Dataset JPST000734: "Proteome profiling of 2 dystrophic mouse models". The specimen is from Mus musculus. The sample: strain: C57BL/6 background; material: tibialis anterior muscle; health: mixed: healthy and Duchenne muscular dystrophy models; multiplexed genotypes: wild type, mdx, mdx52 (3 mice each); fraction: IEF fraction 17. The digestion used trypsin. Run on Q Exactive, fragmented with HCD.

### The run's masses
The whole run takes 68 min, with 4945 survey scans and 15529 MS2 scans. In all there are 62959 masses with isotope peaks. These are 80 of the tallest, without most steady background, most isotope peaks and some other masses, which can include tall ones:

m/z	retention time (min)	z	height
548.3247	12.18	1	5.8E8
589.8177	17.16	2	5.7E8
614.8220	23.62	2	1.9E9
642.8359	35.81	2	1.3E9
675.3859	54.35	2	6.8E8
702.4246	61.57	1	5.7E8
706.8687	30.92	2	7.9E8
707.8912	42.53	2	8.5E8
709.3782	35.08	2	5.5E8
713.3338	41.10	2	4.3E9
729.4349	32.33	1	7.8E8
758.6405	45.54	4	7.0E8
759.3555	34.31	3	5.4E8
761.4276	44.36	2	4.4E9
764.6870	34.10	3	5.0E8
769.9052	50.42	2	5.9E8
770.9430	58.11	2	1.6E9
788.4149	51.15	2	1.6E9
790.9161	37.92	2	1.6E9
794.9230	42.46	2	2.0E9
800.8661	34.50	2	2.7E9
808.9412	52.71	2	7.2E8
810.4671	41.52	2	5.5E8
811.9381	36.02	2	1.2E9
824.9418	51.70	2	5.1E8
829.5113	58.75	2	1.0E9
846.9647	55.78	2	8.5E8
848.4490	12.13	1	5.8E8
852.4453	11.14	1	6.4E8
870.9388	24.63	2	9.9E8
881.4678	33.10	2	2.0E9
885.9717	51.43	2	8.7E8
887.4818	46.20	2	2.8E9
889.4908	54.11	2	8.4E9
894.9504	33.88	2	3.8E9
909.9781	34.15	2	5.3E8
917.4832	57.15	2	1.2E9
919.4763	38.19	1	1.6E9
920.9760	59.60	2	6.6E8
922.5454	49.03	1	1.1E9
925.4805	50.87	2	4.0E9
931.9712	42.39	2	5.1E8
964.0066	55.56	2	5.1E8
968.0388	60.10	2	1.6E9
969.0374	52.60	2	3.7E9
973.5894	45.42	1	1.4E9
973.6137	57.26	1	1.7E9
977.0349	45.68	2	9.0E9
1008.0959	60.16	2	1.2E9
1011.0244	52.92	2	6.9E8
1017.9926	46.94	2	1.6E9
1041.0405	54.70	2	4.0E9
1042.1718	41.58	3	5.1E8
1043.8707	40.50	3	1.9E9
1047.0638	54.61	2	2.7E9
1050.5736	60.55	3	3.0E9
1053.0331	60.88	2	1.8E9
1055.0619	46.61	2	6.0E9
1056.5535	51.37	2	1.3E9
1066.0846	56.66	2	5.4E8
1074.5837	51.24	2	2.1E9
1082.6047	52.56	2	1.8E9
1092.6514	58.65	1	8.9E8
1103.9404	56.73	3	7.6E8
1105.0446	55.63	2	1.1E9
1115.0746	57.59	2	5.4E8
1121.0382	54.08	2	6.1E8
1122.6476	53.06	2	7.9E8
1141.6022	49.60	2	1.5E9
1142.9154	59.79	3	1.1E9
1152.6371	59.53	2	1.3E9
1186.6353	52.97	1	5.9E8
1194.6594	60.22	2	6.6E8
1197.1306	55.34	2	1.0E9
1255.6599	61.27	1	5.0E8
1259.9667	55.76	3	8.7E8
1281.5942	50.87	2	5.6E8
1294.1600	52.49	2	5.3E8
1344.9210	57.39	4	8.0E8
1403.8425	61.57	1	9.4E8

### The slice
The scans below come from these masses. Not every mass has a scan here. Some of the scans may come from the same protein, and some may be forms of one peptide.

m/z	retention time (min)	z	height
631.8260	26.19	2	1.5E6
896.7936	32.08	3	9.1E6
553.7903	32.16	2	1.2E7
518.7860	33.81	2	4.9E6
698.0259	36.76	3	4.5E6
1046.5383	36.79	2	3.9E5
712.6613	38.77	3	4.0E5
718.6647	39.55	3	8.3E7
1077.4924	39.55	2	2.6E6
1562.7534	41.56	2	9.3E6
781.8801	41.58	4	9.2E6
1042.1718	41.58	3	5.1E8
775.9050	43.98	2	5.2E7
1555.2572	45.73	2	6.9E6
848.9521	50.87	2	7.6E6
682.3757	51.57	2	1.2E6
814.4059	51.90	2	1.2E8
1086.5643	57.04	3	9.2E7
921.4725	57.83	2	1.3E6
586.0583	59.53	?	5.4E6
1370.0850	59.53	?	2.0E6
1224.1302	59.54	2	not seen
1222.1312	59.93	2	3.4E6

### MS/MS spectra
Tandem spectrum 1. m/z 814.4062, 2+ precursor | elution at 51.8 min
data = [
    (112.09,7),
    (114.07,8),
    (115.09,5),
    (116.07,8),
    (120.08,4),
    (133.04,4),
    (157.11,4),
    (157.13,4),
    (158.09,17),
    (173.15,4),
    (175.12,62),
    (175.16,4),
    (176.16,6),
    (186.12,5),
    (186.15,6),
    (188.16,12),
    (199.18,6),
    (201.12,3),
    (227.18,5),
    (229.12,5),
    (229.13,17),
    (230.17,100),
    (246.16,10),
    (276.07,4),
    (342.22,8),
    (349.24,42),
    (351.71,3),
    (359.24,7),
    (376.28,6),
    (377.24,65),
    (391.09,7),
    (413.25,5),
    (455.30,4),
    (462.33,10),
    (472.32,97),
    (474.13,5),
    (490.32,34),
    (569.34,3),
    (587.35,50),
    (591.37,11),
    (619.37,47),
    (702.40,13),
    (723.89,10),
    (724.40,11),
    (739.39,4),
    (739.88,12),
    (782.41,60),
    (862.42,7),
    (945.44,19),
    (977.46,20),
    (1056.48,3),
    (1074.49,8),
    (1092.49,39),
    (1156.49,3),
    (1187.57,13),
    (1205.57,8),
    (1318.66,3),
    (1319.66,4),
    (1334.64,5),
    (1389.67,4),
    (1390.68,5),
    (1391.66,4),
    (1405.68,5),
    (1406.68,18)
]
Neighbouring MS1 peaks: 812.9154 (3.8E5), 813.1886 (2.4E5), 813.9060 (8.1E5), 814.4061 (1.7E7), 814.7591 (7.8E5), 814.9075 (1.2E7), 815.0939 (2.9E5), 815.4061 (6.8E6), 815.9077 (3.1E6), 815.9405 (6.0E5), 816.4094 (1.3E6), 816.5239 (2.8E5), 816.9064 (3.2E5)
Call: (tmt)-FLEM(ox)C(cam)DDLLAR (confidence 0.99)
Source protein: Heat shock 70 kDa protein 4 (Hspa4, Q61316)
Peak assignments: cleaved tag 230.17; y4 472.32; b1 377.24; y1 175.12; precursor-64(2+) 782.41; y5 587.35; b3 619.37; a1 349.24; b7-64 1092.49; b2 490.32; b6-64 977.46; y8-64 945.44; y1-17 158.09; y2-17 229.13; y10-64 1187.57; a3 591.37; a2 462.33; y2 246.16; y3-17 342.22; y9-64 1074.49; b8-64 1205.57; internal C(cam)DD 391.09; immonium R-17 112.09; y3 359.24; internal LL-28 199.18; internal DL 229.12; internal LL 227.18; immonium F 120.08; b9-64 M+1 1319.66; internal C(cam)D 276.07; immonium C(cam) 133.04; y4-17 455.30; y1-18 157.11; b9-64 1318.66; internal DL-28 201.12; b7 1156.49; y5-18 569.34

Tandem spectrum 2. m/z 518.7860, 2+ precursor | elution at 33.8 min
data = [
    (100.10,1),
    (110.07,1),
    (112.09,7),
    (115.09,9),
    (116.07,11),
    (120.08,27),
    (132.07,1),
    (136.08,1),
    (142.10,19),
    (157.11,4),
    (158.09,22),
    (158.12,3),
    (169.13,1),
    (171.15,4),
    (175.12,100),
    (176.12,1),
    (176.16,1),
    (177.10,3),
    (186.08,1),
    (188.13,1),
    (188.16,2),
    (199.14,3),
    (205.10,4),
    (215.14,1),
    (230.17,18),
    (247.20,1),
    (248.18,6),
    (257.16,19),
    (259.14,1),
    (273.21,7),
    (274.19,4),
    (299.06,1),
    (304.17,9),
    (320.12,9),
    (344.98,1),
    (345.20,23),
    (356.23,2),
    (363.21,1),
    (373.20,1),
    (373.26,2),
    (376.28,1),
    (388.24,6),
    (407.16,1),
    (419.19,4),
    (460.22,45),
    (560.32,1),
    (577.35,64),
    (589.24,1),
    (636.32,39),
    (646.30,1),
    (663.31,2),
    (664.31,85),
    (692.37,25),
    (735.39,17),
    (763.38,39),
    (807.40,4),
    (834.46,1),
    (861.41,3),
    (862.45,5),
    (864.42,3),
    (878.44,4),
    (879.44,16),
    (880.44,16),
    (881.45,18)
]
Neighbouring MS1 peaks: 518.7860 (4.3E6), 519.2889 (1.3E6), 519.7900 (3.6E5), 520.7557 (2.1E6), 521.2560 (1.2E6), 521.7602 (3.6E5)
Call: (tmt)-DDGFVVR (confidence 0.95)
Source protein: E3 ubiquitin-protein ligase MYCBP2 (Mycbp2, Q7TPH6)
Peak assignments: y1 175.12; b4 664.31; y5 577.35; b2 460.22; a4 636.32; b5 763.38; immonium F 120.08; y6 692.37; b1 345.20; y1-17 158.09; y2-17 257.16; cleaved tag 230.17; a5 735.39; internal DGF 320.12; internal GFV 304.17; immonium R-17 112.09; b6 862.45; y1-18 157.11; internal DGFV 419.19; internal VV-28 171.15; y2 274.19; internal GF 205.10; internal VV 199.14; internal GF-28 177.10; y3-17 356.23; y3 373.26; a6 834.46; b4-18 646.30; y5-17 560.32

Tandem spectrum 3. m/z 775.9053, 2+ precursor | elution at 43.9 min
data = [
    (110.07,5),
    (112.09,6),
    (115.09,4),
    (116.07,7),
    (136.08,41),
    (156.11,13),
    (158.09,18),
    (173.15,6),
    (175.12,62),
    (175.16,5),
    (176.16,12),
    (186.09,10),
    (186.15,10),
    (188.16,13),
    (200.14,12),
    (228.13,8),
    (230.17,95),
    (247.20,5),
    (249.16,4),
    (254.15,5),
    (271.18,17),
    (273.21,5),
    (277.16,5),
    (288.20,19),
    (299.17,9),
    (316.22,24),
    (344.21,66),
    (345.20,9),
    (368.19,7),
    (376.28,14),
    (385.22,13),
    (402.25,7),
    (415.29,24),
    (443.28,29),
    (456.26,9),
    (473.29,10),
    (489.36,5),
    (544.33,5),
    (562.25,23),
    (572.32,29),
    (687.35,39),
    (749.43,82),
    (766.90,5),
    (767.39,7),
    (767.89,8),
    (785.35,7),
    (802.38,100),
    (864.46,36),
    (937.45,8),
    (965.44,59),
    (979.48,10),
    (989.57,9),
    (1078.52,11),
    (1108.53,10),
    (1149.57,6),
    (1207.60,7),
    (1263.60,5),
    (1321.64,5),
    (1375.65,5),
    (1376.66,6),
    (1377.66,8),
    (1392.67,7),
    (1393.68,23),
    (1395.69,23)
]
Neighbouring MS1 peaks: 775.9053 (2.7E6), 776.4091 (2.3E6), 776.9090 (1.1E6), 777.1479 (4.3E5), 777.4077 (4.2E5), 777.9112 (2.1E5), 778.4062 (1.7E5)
Call: (tmt)-NVEDDYIANLR (confidence 0.99)
Source protein: DnaJ homolog subfamily B member 12 (Dnajb12, Q9QYI4)
Peak assignments: b5 802.38; cleaved tag 230.17; y6 749.43; b1 344.21; y1 175.12; b6 965.44; immonium Y 136.08; b4 687.35; y7 864.46; b2 443.28; b3 572.32; a2 415.29; a1 316.22; y2 288.20; y1-17 158.09; y2-17 271.18; y3-17 385.22; internal NL-28 200.14; b7 1078.52; internal AN 186.09; y9 1108.53; y4 473.29; y8 979.48; internal IAN 299.17; y4-17 456.26; internal NL 228.13; precursor-17(2+) M+1 767.89; a6 937.45; y10 1207.60; precursor-17(2+) 767.39; b5-17 785.35; y3 402.25; immonium R-17 112.09; b8 1149.57; b9 1263.60; internal YI 277.16; precursor-18(2+) 766.90; a3 544.33; internal YI-28 249.16

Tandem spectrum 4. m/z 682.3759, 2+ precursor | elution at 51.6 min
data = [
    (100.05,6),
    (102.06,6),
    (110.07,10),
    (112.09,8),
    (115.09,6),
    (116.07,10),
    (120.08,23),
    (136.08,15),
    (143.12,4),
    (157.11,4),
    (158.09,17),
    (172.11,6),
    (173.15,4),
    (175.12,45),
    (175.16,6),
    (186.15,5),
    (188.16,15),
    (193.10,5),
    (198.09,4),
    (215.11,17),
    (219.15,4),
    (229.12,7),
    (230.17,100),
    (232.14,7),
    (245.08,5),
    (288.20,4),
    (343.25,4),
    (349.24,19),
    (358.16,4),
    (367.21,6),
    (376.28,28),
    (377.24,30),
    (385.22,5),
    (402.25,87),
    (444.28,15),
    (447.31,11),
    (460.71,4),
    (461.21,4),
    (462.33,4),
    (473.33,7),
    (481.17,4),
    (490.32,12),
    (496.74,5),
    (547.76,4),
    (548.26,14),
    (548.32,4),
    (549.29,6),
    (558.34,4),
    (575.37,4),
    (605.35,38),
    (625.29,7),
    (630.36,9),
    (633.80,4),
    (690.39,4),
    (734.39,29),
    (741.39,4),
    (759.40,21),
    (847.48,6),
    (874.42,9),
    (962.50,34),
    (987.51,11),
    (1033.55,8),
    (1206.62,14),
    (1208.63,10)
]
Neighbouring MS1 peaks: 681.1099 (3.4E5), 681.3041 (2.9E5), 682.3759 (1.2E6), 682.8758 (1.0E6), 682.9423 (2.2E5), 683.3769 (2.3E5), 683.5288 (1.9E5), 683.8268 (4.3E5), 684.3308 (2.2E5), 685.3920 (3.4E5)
Call: (tmt)-FIDEIDAVGR (confidence 0.99)
Source protein: Mitochondrial inner membrane m-AAA protease component AFG3L2 (Afg3l2, Q8JZQ2)
Peak assignments: cleaved tag 230.17; y4 402.25; y1 175.12; b3 605.35; b6 962.50; b1 377.24; b4 734.39; immonium F 120.08; y7 759.40; a1 349.24; y1-17 158.09; y2-17 215.11; b2 490.32; y9 987.51; y6 630.36; y8 874.42; immonium R-17 112.09; b7 1033.55; y2 232.14; internal ID 229.12; immonium E 102.06; b5 847.48; internal DE 245.08; y4-17 385.22; internal IDE 358.16; a2 462.33; y1-18 157.11; y7-18 741.39

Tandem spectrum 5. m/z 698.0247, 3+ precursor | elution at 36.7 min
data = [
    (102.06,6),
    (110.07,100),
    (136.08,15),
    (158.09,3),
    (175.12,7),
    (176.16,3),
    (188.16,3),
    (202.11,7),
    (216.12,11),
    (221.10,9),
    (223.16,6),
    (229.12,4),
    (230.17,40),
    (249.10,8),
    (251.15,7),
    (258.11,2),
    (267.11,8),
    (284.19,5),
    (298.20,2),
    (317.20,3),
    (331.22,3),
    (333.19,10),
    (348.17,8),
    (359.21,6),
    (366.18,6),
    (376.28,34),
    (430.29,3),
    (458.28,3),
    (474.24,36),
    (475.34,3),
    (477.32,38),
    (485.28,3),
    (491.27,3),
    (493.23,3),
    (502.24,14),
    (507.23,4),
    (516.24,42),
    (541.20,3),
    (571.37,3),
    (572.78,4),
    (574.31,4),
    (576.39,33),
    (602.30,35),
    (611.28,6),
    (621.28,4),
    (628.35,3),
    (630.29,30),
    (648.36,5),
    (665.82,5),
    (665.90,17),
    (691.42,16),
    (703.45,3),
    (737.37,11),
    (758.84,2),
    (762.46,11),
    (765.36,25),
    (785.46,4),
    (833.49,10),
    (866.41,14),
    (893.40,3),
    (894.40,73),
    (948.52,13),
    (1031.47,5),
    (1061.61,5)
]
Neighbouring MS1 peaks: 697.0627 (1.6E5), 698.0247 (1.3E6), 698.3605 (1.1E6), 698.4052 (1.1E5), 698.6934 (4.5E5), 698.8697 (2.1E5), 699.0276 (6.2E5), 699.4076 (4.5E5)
Call: (tmt)-EDQYEHLDAADVTK(tmt) (confidence 0.99)
Source protein: Heat shock 70 kDa protein 4 (Hspa4, Q61316)
Peak assignments: immonium H 110.07; b5 894.40; b6(2+) 516.24; cleaved tag 230.17; y2 477.32; b2 474.24; b3 602.30; y1 376.28; y3 576.39; b8(2+) 630.29; b4 765.36; y4 691.42; immonium Y 136.08; a5 866.41; y7 948.52; y5 762.46; y11-17(2+) 737.37; y6 833.49; internal EH-18 249.10; internal EH 267.11; internal HL 251.15; b1 359.21; internal HLD 366.18; internal HL-28 223.16; immonium E 102.06; b9(2+) 665.82; y8 1061.61; b6 1031.47; b6-18(2+) 507.23; b7(2+) 572.78; b8-18(2+) 621.28; a3 574.31; internal LD 229.12; a1 331.22; internal DAA 258.11; b11(2+) 758.84

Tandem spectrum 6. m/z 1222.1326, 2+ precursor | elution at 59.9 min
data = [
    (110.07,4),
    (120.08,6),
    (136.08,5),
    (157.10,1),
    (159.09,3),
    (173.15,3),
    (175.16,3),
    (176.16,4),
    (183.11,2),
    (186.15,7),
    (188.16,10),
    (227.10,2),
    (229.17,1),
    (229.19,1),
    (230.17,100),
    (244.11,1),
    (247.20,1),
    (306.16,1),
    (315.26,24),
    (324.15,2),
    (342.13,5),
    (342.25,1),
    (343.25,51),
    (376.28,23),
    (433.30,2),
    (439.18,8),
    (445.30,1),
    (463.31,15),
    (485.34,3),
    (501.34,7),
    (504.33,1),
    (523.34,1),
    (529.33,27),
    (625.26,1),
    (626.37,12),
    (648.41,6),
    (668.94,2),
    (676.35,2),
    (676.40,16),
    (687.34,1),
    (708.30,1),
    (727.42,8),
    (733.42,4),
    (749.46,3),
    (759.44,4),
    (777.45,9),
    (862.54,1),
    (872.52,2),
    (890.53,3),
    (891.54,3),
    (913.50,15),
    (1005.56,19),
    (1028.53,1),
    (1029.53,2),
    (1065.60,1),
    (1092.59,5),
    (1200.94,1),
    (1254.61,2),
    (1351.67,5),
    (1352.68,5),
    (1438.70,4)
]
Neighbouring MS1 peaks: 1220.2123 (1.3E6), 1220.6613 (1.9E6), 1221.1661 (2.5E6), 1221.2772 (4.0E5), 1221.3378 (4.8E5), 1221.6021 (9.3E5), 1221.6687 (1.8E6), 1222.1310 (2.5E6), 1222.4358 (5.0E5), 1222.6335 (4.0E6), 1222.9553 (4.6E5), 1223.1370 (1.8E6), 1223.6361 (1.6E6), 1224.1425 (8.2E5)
Call: (tmt)-LWFTLDSPPEDWTYSK(tmt) (confidence 0.99)
Source protein: NADH-cytochrome b5 reductase 1 (Cyb5r1, Q9DB73)
Peak assignments: cleaved tag 230.17; b1 343.25; b2 529.33; a1 315.26; y1 376.28; b6 1005.56; b3 676.40; y2 463.31; y5 913.50; y3 626.37; b4 777.45; internal PPED 439.18; y4 727.42; a2 501.34; a3 648.41; immonium F 120.08; y9 M+1 1352.68; y9 1351.67; immonium Y 136.08; internal PED 342.13; b7 1092.59; y10 1438.70; b4-18 759.44; immonium W 159.09; a4 749.46; b5 M+1 891.54; b5 890.53; internal PPE 324.15; internal PE 227.10; y8 1254.61; b5-18 872.52; y6 M+1 1029.53; y6 1028.53; y2-18 445.30; internal PPEDW 625.26; a5 862.54

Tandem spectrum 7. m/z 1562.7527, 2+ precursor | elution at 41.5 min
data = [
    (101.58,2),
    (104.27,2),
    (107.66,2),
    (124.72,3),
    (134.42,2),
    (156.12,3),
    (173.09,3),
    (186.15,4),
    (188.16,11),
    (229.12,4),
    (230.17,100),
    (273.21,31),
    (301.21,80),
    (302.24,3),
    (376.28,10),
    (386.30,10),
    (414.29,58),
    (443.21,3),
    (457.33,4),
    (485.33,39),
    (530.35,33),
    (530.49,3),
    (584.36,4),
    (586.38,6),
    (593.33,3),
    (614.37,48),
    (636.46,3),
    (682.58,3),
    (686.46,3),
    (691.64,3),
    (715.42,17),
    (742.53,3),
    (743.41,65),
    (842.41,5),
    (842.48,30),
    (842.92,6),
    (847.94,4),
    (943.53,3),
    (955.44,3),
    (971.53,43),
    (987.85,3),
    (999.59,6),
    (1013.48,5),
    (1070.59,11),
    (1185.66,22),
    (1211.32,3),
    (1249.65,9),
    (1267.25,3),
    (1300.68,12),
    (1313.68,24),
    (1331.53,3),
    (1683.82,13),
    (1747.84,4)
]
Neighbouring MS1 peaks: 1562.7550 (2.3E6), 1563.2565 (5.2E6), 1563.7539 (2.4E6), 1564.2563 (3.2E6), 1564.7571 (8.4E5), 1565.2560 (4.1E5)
Call: (tmt)-ALAEEVEVQDGPNDDGEM(ox)FM(ox)RPGK(tmt) (confidence 0.99)
Source protein: Cytochrome c1, heme protein, mitochondrial (Cyc1, Q9D0M3)
Peak assignments: cleaved tag 230.17; b1 301.21; b5 743.41; b2 414.29; b4 614.37; b7 971.53; b3 485.33; y3 530.35; a1 273.21; b6 842.48; b10 1313.68; a5 715.42; b8 1070.59; y1 376.28; a2 386.30; y9-64 1249.65; a4 586.38; internal EV 229.12; a3 457.33; a7 943.53; y4 686.46

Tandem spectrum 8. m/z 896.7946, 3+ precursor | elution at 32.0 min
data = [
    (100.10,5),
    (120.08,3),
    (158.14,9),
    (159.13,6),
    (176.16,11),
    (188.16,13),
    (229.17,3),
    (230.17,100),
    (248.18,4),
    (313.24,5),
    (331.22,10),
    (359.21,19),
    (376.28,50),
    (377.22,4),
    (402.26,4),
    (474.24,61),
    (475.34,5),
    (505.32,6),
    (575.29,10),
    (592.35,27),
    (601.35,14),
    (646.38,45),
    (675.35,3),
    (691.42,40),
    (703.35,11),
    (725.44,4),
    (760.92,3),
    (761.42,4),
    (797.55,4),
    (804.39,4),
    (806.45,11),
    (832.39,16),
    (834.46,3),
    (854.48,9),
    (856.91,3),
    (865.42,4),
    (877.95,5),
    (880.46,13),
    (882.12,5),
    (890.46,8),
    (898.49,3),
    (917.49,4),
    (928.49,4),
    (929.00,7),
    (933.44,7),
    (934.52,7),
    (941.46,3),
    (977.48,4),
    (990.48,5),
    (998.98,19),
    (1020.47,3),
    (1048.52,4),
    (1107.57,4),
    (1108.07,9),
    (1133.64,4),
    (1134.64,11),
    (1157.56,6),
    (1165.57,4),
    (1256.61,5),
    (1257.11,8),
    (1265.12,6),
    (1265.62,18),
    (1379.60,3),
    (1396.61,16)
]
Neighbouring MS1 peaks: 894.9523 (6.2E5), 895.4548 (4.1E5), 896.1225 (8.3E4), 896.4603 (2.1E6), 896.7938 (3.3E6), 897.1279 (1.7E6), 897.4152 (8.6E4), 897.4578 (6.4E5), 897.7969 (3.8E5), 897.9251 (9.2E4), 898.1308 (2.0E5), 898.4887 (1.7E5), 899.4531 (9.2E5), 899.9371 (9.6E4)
Call: (tmt)-EDTQETSFNDK(tmt)QDVSEK(tmt) at M+1 (confidence 0.99)
Source protein: Neutrophilic granule protein (Ngp, O08692)
Peak assignments: cleaved tag 230.17; b2 474.24; y1 376.28; y7(2+) 646.38; y4 691.42; y3 592.35; b13(2+) 998.98; b1 359.21; b5 832.39; b10 1396.61; internal DK(tmt)Q 601.35; y5 806.45; b4 703.35; a1 331.22; b3 575.29; y15(2+) M+1 1108.07; precursor-18(3+) 890.46; b6 933.44; y12(2+) M+1 929.00; y2 505.32; b13-17(2+) 990.48; a5 804.39; y15(2+) 1107.57; y12(2+) 928.49; b14(2+) 1048.52; y9(2+) M+1 761.42; immonium F 120.08; b12(2+) 941.46; a4 675.35; y9(2+) 760.92; y10(2+) 834.46; b7 1020.47

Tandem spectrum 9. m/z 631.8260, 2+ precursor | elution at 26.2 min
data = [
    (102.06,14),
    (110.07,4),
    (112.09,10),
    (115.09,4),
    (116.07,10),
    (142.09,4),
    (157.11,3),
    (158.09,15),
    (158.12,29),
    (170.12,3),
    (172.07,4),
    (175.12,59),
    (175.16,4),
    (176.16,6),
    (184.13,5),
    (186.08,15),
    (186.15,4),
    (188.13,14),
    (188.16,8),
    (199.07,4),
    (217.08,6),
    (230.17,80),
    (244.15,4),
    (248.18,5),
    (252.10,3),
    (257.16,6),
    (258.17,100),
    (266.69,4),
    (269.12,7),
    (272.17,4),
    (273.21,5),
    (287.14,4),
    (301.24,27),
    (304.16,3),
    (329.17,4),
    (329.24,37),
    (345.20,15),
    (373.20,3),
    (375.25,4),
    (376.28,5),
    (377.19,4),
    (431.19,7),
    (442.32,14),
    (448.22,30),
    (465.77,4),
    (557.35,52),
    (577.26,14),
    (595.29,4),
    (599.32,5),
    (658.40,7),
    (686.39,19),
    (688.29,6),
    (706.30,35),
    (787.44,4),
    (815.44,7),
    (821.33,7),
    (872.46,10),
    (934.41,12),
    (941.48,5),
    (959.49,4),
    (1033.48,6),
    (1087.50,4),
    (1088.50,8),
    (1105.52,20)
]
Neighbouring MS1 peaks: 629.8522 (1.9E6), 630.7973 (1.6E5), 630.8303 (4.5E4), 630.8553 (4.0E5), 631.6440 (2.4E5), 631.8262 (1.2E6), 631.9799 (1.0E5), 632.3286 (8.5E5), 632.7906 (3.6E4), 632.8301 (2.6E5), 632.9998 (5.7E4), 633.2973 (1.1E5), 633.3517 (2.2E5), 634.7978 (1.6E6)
Call: (tmt)-VLDEEGSER (confidence 0.99)
Source protein: 17S U2 SnRNP complex component HTATSF1 (Htatsf1, Q8BGC0)
Peak assignments: cleaved tag 230.17; y1 175.12; b3 557.35; b1 329.24; y6 706.30; y4 448.22; a1 301.24; b4 686.39; y1-17 158.09; b2 442.32; immonium E 102.06; y5 577.26; y8 934.41; immonium R-17 112.09; b6 872.46; y7 821.33; y4-17 431.19; b5 815.44; a4 658.40; y6-18 688.29; internal SE 217.08; b7-18 941.48; internal SE-18 199.07; b7 959.49; a5 787.44; y2-17 287.14; y1-18 157.11; y2 304.16

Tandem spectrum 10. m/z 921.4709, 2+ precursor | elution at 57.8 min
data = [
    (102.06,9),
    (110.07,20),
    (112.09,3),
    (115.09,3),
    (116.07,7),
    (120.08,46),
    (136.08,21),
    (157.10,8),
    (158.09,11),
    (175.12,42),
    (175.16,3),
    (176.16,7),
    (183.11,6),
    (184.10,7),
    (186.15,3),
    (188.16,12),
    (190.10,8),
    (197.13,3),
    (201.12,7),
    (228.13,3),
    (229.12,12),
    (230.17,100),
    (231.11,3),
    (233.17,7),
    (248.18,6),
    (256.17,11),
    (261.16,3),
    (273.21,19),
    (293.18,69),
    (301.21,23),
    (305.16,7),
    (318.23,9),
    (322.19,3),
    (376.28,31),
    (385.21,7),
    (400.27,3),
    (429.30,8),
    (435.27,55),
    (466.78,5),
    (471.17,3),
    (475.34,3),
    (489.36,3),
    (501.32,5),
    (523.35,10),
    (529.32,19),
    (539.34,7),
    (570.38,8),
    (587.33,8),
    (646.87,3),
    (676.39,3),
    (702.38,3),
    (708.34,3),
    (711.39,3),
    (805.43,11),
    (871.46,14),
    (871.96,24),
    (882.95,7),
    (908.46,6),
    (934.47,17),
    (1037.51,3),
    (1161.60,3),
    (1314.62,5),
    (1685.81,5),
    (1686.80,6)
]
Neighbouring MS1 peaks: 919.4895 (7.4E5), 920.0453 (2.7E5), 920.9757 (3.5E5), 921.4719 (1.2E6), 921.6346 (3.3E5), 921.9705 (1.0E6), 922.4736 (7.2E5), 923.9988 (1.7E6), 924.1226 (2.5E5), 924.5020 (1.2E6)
Call: (tmt)-AK(succ)FEELNMDLFR (confidence 0.90)
Source protein: Endoplasmic reticulum chaperone BiP (Hspa5, P20029)
Peak assignments: cleaved tag 230.17; y3 435.27; immonium F 120.08; y1 175.12; b1 301.21; a1 273.21; b2 529.32; b5 934.47; y1-17 158.09; b4 805.43; immonium E 102.06; y2-17 305.16; y7 908.46; a2 501.32; y2 322.19; y8 1037.51; immonium R-17 112.09; b3 676.39; b7 1161.60

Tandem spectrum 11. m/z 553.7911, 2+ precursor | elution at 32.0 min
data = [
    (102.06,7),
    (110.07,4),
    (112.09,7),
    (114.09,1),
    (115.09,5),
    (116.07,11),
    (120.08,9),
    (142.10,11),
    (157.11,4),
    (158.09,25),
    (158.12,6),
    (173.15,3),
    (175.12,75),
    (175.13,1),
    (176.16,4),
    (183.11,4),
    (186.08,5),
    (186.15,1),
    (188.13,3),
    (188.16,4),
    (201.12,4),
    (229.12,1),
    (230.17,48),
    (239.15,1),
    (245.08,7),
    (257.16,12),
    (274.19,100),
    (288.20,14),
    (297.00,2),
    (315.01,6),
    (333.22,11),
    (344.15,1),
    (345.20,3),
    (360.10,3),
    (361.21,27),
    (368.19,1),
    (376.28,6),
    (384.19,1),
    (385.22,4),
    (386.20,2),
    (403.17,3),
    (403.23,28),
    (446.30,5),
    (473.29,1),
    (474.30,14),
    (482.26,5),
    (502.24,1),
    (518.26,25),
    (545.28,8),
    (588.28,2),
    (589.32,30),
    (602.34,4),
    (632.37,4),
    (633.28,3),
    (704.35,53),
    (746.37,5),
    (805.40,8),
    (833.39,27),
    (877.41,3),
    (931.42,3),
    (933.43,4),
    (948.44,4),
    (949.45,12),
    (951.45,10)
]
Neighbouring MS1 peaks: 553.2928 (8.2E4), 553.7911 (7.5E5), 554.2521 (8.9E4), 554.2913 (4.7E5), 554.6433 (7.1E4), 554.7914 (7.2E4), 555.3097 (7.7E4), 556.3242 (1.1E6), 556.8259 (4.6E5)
Call: (tmt)-MIDDEVR (confidence 0.99)
Source protein: Mitochondrial inner membrane m-AAA protease component AFG3L2 (Afg3l2, Q8JZQ2)
Peak assignments: y2 274.19; y1 175.12; b4 704.35; cleaved tag 230.17; b3 589.32; y3 403.23; b5 833.39; b1 361.21; y4 518.26; y1-17 158.09; b2 474.30; y2-17 257.16; a1 333.22; a5 805.40; precursor-17(2+) 545.28; internal DE 245.08; immonium E 102.06; immonium R-17 112.09; a2 446.30; y6 746.37; y3-18 385.22; internal ID-28 201.12; y1-18 157.11; internal DDE 360.10; y5 633.28; y3-17 386.20; internal ID 229.12; internal IDD 344.15

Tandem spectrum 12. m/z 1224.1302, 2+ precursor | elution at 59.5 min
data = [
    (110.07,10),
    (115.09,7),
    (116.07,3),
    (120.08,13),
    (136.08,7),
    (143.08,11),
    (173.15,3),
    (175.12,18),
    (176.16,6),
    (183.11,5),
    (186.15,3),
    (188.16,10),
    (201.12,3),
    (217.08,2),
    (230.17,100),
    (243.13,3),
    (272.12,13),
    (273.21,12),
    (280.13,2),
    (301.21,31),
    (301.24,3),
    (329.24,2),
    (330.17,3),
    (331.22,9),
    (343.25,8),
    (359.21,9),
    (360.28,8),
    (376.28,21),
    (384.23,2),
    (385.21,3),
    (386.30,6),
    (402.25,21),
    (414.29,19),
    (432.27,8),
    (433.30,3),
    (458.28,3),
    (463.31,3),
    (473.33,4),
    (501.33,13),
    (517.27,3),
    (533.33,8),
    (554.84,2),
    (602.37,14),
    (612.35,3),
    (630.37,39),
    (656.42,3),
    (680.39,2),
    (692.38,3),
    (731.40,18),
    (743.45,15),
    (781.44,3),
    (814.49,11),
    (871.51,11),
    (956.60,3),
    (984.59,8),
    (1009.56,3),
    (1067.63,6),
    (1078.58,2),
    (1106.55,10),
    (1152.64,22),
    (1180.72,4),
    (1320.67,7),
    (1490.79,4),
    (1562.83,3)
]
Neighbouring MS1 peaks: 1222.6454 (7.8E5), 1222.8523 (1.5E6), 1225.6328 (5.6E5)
Call: (tmt)-LW(kyn)FTLDSPPEDWTYSK(tmt) (confidence 0.40)
Source protein: NADH-cytochrome b5 reductase 1 (Cyb5r1, Q9DB73), if the peptide is right
Peak assignments: cleaved tag 230.17; y1 376.28; immonium F 120.08; b2 533.33; b1 343.25; immonium Y 136.08; b6 1009.56; b4 781.44; y2 463.31; b3 680.39; b7-18 1078.58

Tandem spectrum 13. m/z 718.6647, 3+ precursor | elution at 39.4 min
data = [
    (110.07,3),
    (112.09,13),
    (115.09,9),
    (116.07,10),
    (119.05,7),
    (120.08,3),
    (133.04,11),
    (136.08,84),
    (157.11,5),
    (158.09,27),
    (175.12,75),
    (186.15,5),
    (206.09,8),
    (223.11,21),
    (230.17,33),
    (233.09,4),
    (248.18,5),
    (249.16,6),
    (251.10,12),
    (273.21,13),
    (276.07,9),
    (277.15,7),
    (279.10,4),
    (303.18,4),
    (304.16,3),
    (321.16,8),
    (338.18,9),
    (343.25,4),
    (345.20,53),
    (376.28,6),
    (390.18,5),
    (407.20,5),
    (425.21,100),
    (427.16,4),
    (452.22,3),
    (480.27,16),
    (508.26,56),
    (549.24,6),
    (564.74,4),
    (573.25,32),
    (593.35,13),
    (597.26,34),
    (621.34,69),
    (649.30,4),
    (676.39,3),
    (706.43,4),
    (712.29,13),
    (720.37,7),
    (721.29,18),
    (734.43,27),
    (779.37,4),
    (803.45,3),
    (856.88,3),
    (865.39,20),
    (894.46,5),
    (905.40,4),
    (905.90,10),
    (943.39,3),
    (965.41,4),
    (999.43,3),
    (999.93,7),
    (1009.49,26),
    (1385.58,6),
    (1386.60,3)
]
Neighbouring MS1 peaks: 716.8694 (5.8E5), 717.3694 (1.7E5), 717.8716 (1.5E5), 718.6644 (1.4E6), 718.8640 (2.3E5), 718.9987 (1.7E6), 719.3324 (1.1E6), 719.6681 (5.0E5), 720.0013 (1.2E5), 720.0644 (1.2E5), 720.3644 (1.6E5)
Call: (tmt)-DYLLC(cam)DYNRDGDSYR (confidence 0.99)
Source protein: F-actin-capping protein subunit beta (Capzb, P47757)
Peak assignments: y3 425.21; immonium Y 136.08; y1 175.12; b3 621.34; b2 508.26; b1 345.20; y5 597.26; cleaved tag 230.17; y9(2+) 573.25; b4 734.43; y1-17 158.09; b6 1009.49; internal SY-28 223.11; b12(2+) 865.39; a2 480.27; immonium R-17 112.09; a3 593.35; y6 712.29; internal SY 251.10; immonium C(cam) 133.04; y2 338.18; internal C(cam)D 276.07; y2-17 321.16; internal YL 277.15; internal DYNR 549.24; internal YL-28 249.16; b5 894.46; y1-18 157.11; y3-18 407.20; b10(2+) 779.37; a4 706.43; internal DY 279.10; y14(2+) 905.40; y8-17 965.41; y9-17(2+) 564.74; internal SY-18 233.09; b12-17(2+) 856.88

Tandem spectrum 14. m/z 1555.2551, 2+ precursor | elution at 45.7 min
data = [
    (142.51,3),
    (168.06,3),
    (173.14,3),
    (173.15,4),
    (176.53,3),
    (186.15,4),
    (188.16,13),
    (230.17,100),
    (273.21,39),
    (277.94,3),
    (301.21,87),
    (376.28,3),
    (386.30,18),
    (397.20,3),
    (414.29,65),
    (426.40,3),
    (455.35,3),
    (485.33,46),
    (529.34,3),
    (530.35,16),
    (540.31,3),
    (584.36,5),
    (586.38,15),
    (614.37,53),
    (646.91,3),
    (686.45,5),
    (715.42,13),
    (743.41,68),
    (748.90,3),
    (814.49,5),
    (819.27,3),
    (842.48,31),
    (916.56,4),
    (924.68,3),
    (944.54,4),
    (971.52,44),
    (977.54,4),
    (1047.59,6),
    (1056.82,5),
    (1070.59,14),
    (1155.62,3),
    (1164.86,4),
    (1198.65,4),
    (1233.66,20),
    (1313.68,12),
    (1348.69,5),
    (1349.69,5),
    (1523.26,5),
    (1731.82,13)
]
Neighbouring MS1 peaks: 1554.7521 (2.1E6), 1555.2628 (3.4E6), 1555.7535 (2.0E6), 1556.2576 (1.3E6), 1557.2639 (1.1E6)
Call: (tmt)-ALAEEVEVQDGPNDDGEM(ox)FMRPGK(tmt) at M+1 (confidence 0.50) / (tmt)-ALAEEVEVQDGPNDDGEMFM(ox)RPGK(tmt) at M+1 (confidence 0.45)
Localization is not certain.
Source protein: Cytochrome c1, heme protein, mitochondrial (Cyc1, Q9D0M3)
Peak assignments (top candidate): cleaved tag 230.17; b1 301.21; b5 743.41; b2 414.29; b4 614.37; b3 485.33; b7 971.52; a1 273.21; b6 842.48; y9-64 1233.66; a2 386.30; y3 530.35; a4 586.38; b8 1070.59; a5 715.42; b10 1313.68; y7-64 1047.59; a6 814.49; y10-64 M+1 1349.69; y10-64 1348.69; y4 686.45; b9 1198.65; y1 376.28

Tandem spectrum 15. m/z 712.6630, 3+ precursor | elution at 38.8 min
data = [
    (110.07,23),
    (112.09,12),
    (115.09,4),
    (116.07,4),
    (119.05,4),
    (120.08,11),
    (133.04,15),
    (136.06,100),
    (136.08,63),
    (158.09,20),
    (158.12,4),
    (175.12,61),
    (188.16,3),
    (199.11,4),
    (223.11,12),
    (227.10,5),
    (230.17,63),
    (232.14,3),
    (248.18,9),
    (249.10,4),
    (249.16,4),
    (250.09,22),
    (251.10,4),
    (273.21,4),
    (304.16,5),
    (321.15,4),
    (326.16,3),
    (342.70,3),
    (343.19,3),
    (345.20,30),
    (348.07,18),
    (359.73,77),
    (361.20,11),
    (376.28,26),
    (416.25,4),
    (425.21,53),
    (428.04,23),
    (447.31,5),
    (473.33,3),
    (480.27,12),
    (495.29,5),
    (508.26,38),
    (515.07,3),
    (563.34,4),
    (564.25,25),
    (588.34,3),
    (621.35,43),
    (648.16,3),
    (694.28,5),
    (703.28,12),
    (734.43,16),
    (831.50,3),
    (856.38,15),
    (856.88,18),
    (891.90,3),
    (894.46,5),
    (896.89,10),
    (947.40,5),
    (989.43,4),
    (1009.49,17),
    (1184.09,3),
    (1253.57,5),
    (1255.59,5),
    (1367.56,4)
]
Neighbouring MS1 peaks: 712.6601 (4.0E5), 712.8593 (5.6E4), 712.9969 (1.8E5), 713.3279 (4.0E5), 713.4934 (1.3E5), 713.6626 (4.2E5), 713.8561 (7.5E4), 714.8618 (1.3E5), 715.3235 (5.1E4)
Call: (tmt)-DYLLC(cam)DYNRD(-h2o)GDSYR (confidence 0.45) / (tmt)-DYLLC(cam)DYNRDGD(-h2o)SYR (confidence 0.45)
Localization is not certain.
Source protein: F-actin-capping protein subunit beta (Capzb, P47757)
Peak assignments (top candidate): immonium Y 136.08; cleaved tag 230.17; y1 175.12; y3 425.21; b3 621.35; b2 508.26; b1 345.20; y9(2+) 564.25; y1-17 158.09; b12(2+) M+1 856.88; b6 1009.49; b4 734.43; b12(2+) 856.38; immonium C(cam) 133.04; internal SY-28 223.11; immonium R-17 112.09; a2 480.27; b5 894.46; y8-17 947.40; y6 694.28; internal SY 251.10; y2-17 321.15

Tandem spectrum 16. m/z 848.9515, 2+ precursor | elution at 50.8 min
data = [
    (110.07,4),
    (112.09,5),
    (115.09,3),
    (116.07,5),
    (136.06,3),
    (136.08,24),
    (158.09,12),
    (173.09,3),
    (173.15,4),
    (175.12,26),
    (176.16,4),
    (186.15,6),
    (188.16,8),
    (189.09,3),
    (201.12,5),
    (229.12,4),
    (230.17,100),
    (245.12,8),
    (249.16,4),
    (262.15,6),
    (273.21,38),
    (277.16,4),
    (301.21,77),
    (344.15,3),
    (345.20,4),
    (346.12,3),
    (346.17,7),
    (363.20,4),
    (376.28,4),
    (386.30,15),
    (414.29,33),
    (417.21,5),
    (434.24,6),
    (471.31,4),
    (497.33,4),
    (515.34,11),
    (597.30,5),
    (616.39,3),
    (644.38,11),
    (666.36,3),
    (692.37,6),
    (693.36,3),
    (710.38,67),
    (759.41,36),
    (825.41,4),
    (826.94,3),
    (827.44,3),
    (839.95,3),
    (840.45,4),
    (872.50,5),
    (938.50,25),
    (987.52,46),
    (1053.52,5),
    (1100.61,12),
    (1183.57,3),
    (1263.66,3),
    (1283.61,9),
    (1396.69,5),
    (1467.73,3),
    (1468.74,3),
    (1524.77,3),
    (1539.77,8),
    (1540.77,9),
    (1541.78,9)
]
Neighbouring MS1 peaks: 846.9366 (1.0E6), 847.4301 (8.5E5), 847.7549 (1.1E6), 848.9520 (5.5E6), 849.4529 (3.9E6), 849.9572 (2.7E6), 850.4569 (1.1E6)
Call: (tmt)-AITEDLDLYATSR (confidence 0.99)
Source protein: Calcium uptake protein 3, mitochondrial (Micu3, Q9CTY5)
Peak assignments: cleaved tag 230.17; b1 301.21; y6 710.38; b7 987.52; a1 273.21; b5 759.41; b2 414.29; y1 175.12; y8 938.50; immonium Y 136.08; a2 386.30; y1-17 158.09; b8 1100.61; b3 515.34; b4 644.38; y11 1283.61; y2-17 245.12; y3-17 346.17; y4 434.24; y2 262.15; y6-18 692.37; y5 597.30; y12 1396.69; immonium R-17 112.09; b6 872.50; y9 1053.52; y4-17 417.21; internal DL-28 201.12; internal DL 229.12; y7 825.41; precursor-18(2+) M+1 840.45; internal LY 277.16; y3 363.20; internal LY-28 249.16; b3-18 497.33; internal DLD 344.15; a4 616.39; precursor-18(2+) 839.95; b9 1263.66; internal TED 346.12; internal TS 189.09; y6-17 693.36; internal AT 173.09

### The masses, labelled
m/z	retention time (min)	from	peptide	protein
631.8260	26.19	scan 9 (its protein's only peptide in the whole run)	(tmt)-VLDEEGSER	Htatsf1 (rests on one peptide)
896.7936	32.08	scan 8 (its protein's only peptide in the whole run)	(tmt)-EDTQETSFNDK(tmt)QDVSEK(tmt) at M+1	Ngp (rests on one peptide)
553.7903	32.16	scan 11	(tmt)-MIDDEVR	Afg3l2
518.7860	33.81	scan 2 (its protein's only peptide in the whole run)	(tmt)-DDGFVVR	Mycbp2 (rests on one peptide)
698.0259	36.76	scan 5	(tmt)-EDQYEHLDAADVTK(tmt)	Hspa4
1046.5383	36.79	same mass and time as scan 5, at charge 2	(tmt)-EDQYEHLDAADVTK(tmt)	Hspa4
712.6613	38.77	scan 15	(tmt)-DYLLC(cam)DYNRD(-h2o)GDSYR (site uncertain)	Capzb
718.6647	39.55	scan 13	(tmt)-DYLLC(cam)DYNRDGDSYR	Capzb
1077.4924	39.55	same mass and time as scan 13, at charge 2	(tmt)-DYLLC(cam)DYNRDGDSYR	Capzb
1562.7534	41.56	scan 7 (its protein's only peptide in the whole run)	(tmt)-ALAEEVEVQDGPNDDGEM(ox)FM(ox)RPGK(tmt)	Cyc1 (rests on one peptide)
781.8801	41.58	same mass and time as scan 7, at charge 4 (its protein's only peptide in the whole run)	(tmt)-ALAEEVEVQDGPNDDGEM(ox)FM(ox)RPGK(tmt)	Cyc1 (rests on one peptide)
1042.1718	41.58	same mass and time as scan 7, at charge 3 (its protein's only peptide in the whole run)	(tmt)-ALAEEVEVQDGPNDDGEM(ox)FM(ox)RPGK(tmt)	Cyc1 (rests on one peptide)
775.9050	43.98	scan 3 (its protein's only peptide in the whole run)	(tmt)-NVEDDYIANLR	Dnajb12 (rests on one peptide)
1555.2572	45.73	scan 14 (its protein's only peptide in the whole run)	(tmt)-ALAEEVEVQDGPNDDGEM(ox)FMRPGK(tmt) at M+1 (site uncertain)	Cyc1 (rests on one peptide)
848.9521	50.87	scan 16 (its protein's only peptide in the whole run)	(tmt)-AITEDLDLYATSR	Micu3 (rests on one peptide)
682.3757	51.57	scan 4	(tmt)-FIDEIDAVGR	Afg3l2
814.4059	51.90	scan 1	(tmt)-FLEM(ox)C(cam)DDLLAR	Hspa4
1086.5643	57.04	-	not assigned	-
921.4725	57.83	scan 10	(tmt)-AK(succ)FEELNMDLFR	Hspa5
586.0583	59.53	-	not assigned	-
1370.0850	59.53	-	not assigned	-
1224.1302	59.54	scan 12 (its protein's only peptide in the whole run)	(tmt)-LW(kyn)FTLDSPPEDWTYSK(tmt) (only a guess)	Cyb5r1, if the peptide is right (rests on one peptide)
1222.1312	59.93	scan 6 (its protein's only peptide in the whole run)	(tmt)-LWFTLDSPPEDWTYSK(tmt)	Cyb5r1 (rests on one peptide)

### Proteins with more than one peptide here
- Scans 1 and 5: 2 peptides of Heat shock 70 kDa protein 4 (Hspa4, Q61316). These scans cover residues 306-316 and 721-734 of its 841 residues.
- Scans 4 and 11: 2 peptides of Mitochondrial inner membrane m-AAA protease component AFG3L2 (Afg3l2, Q8JZQ2). These scans cover residues 404-413 and 695-701 of its 802 residues.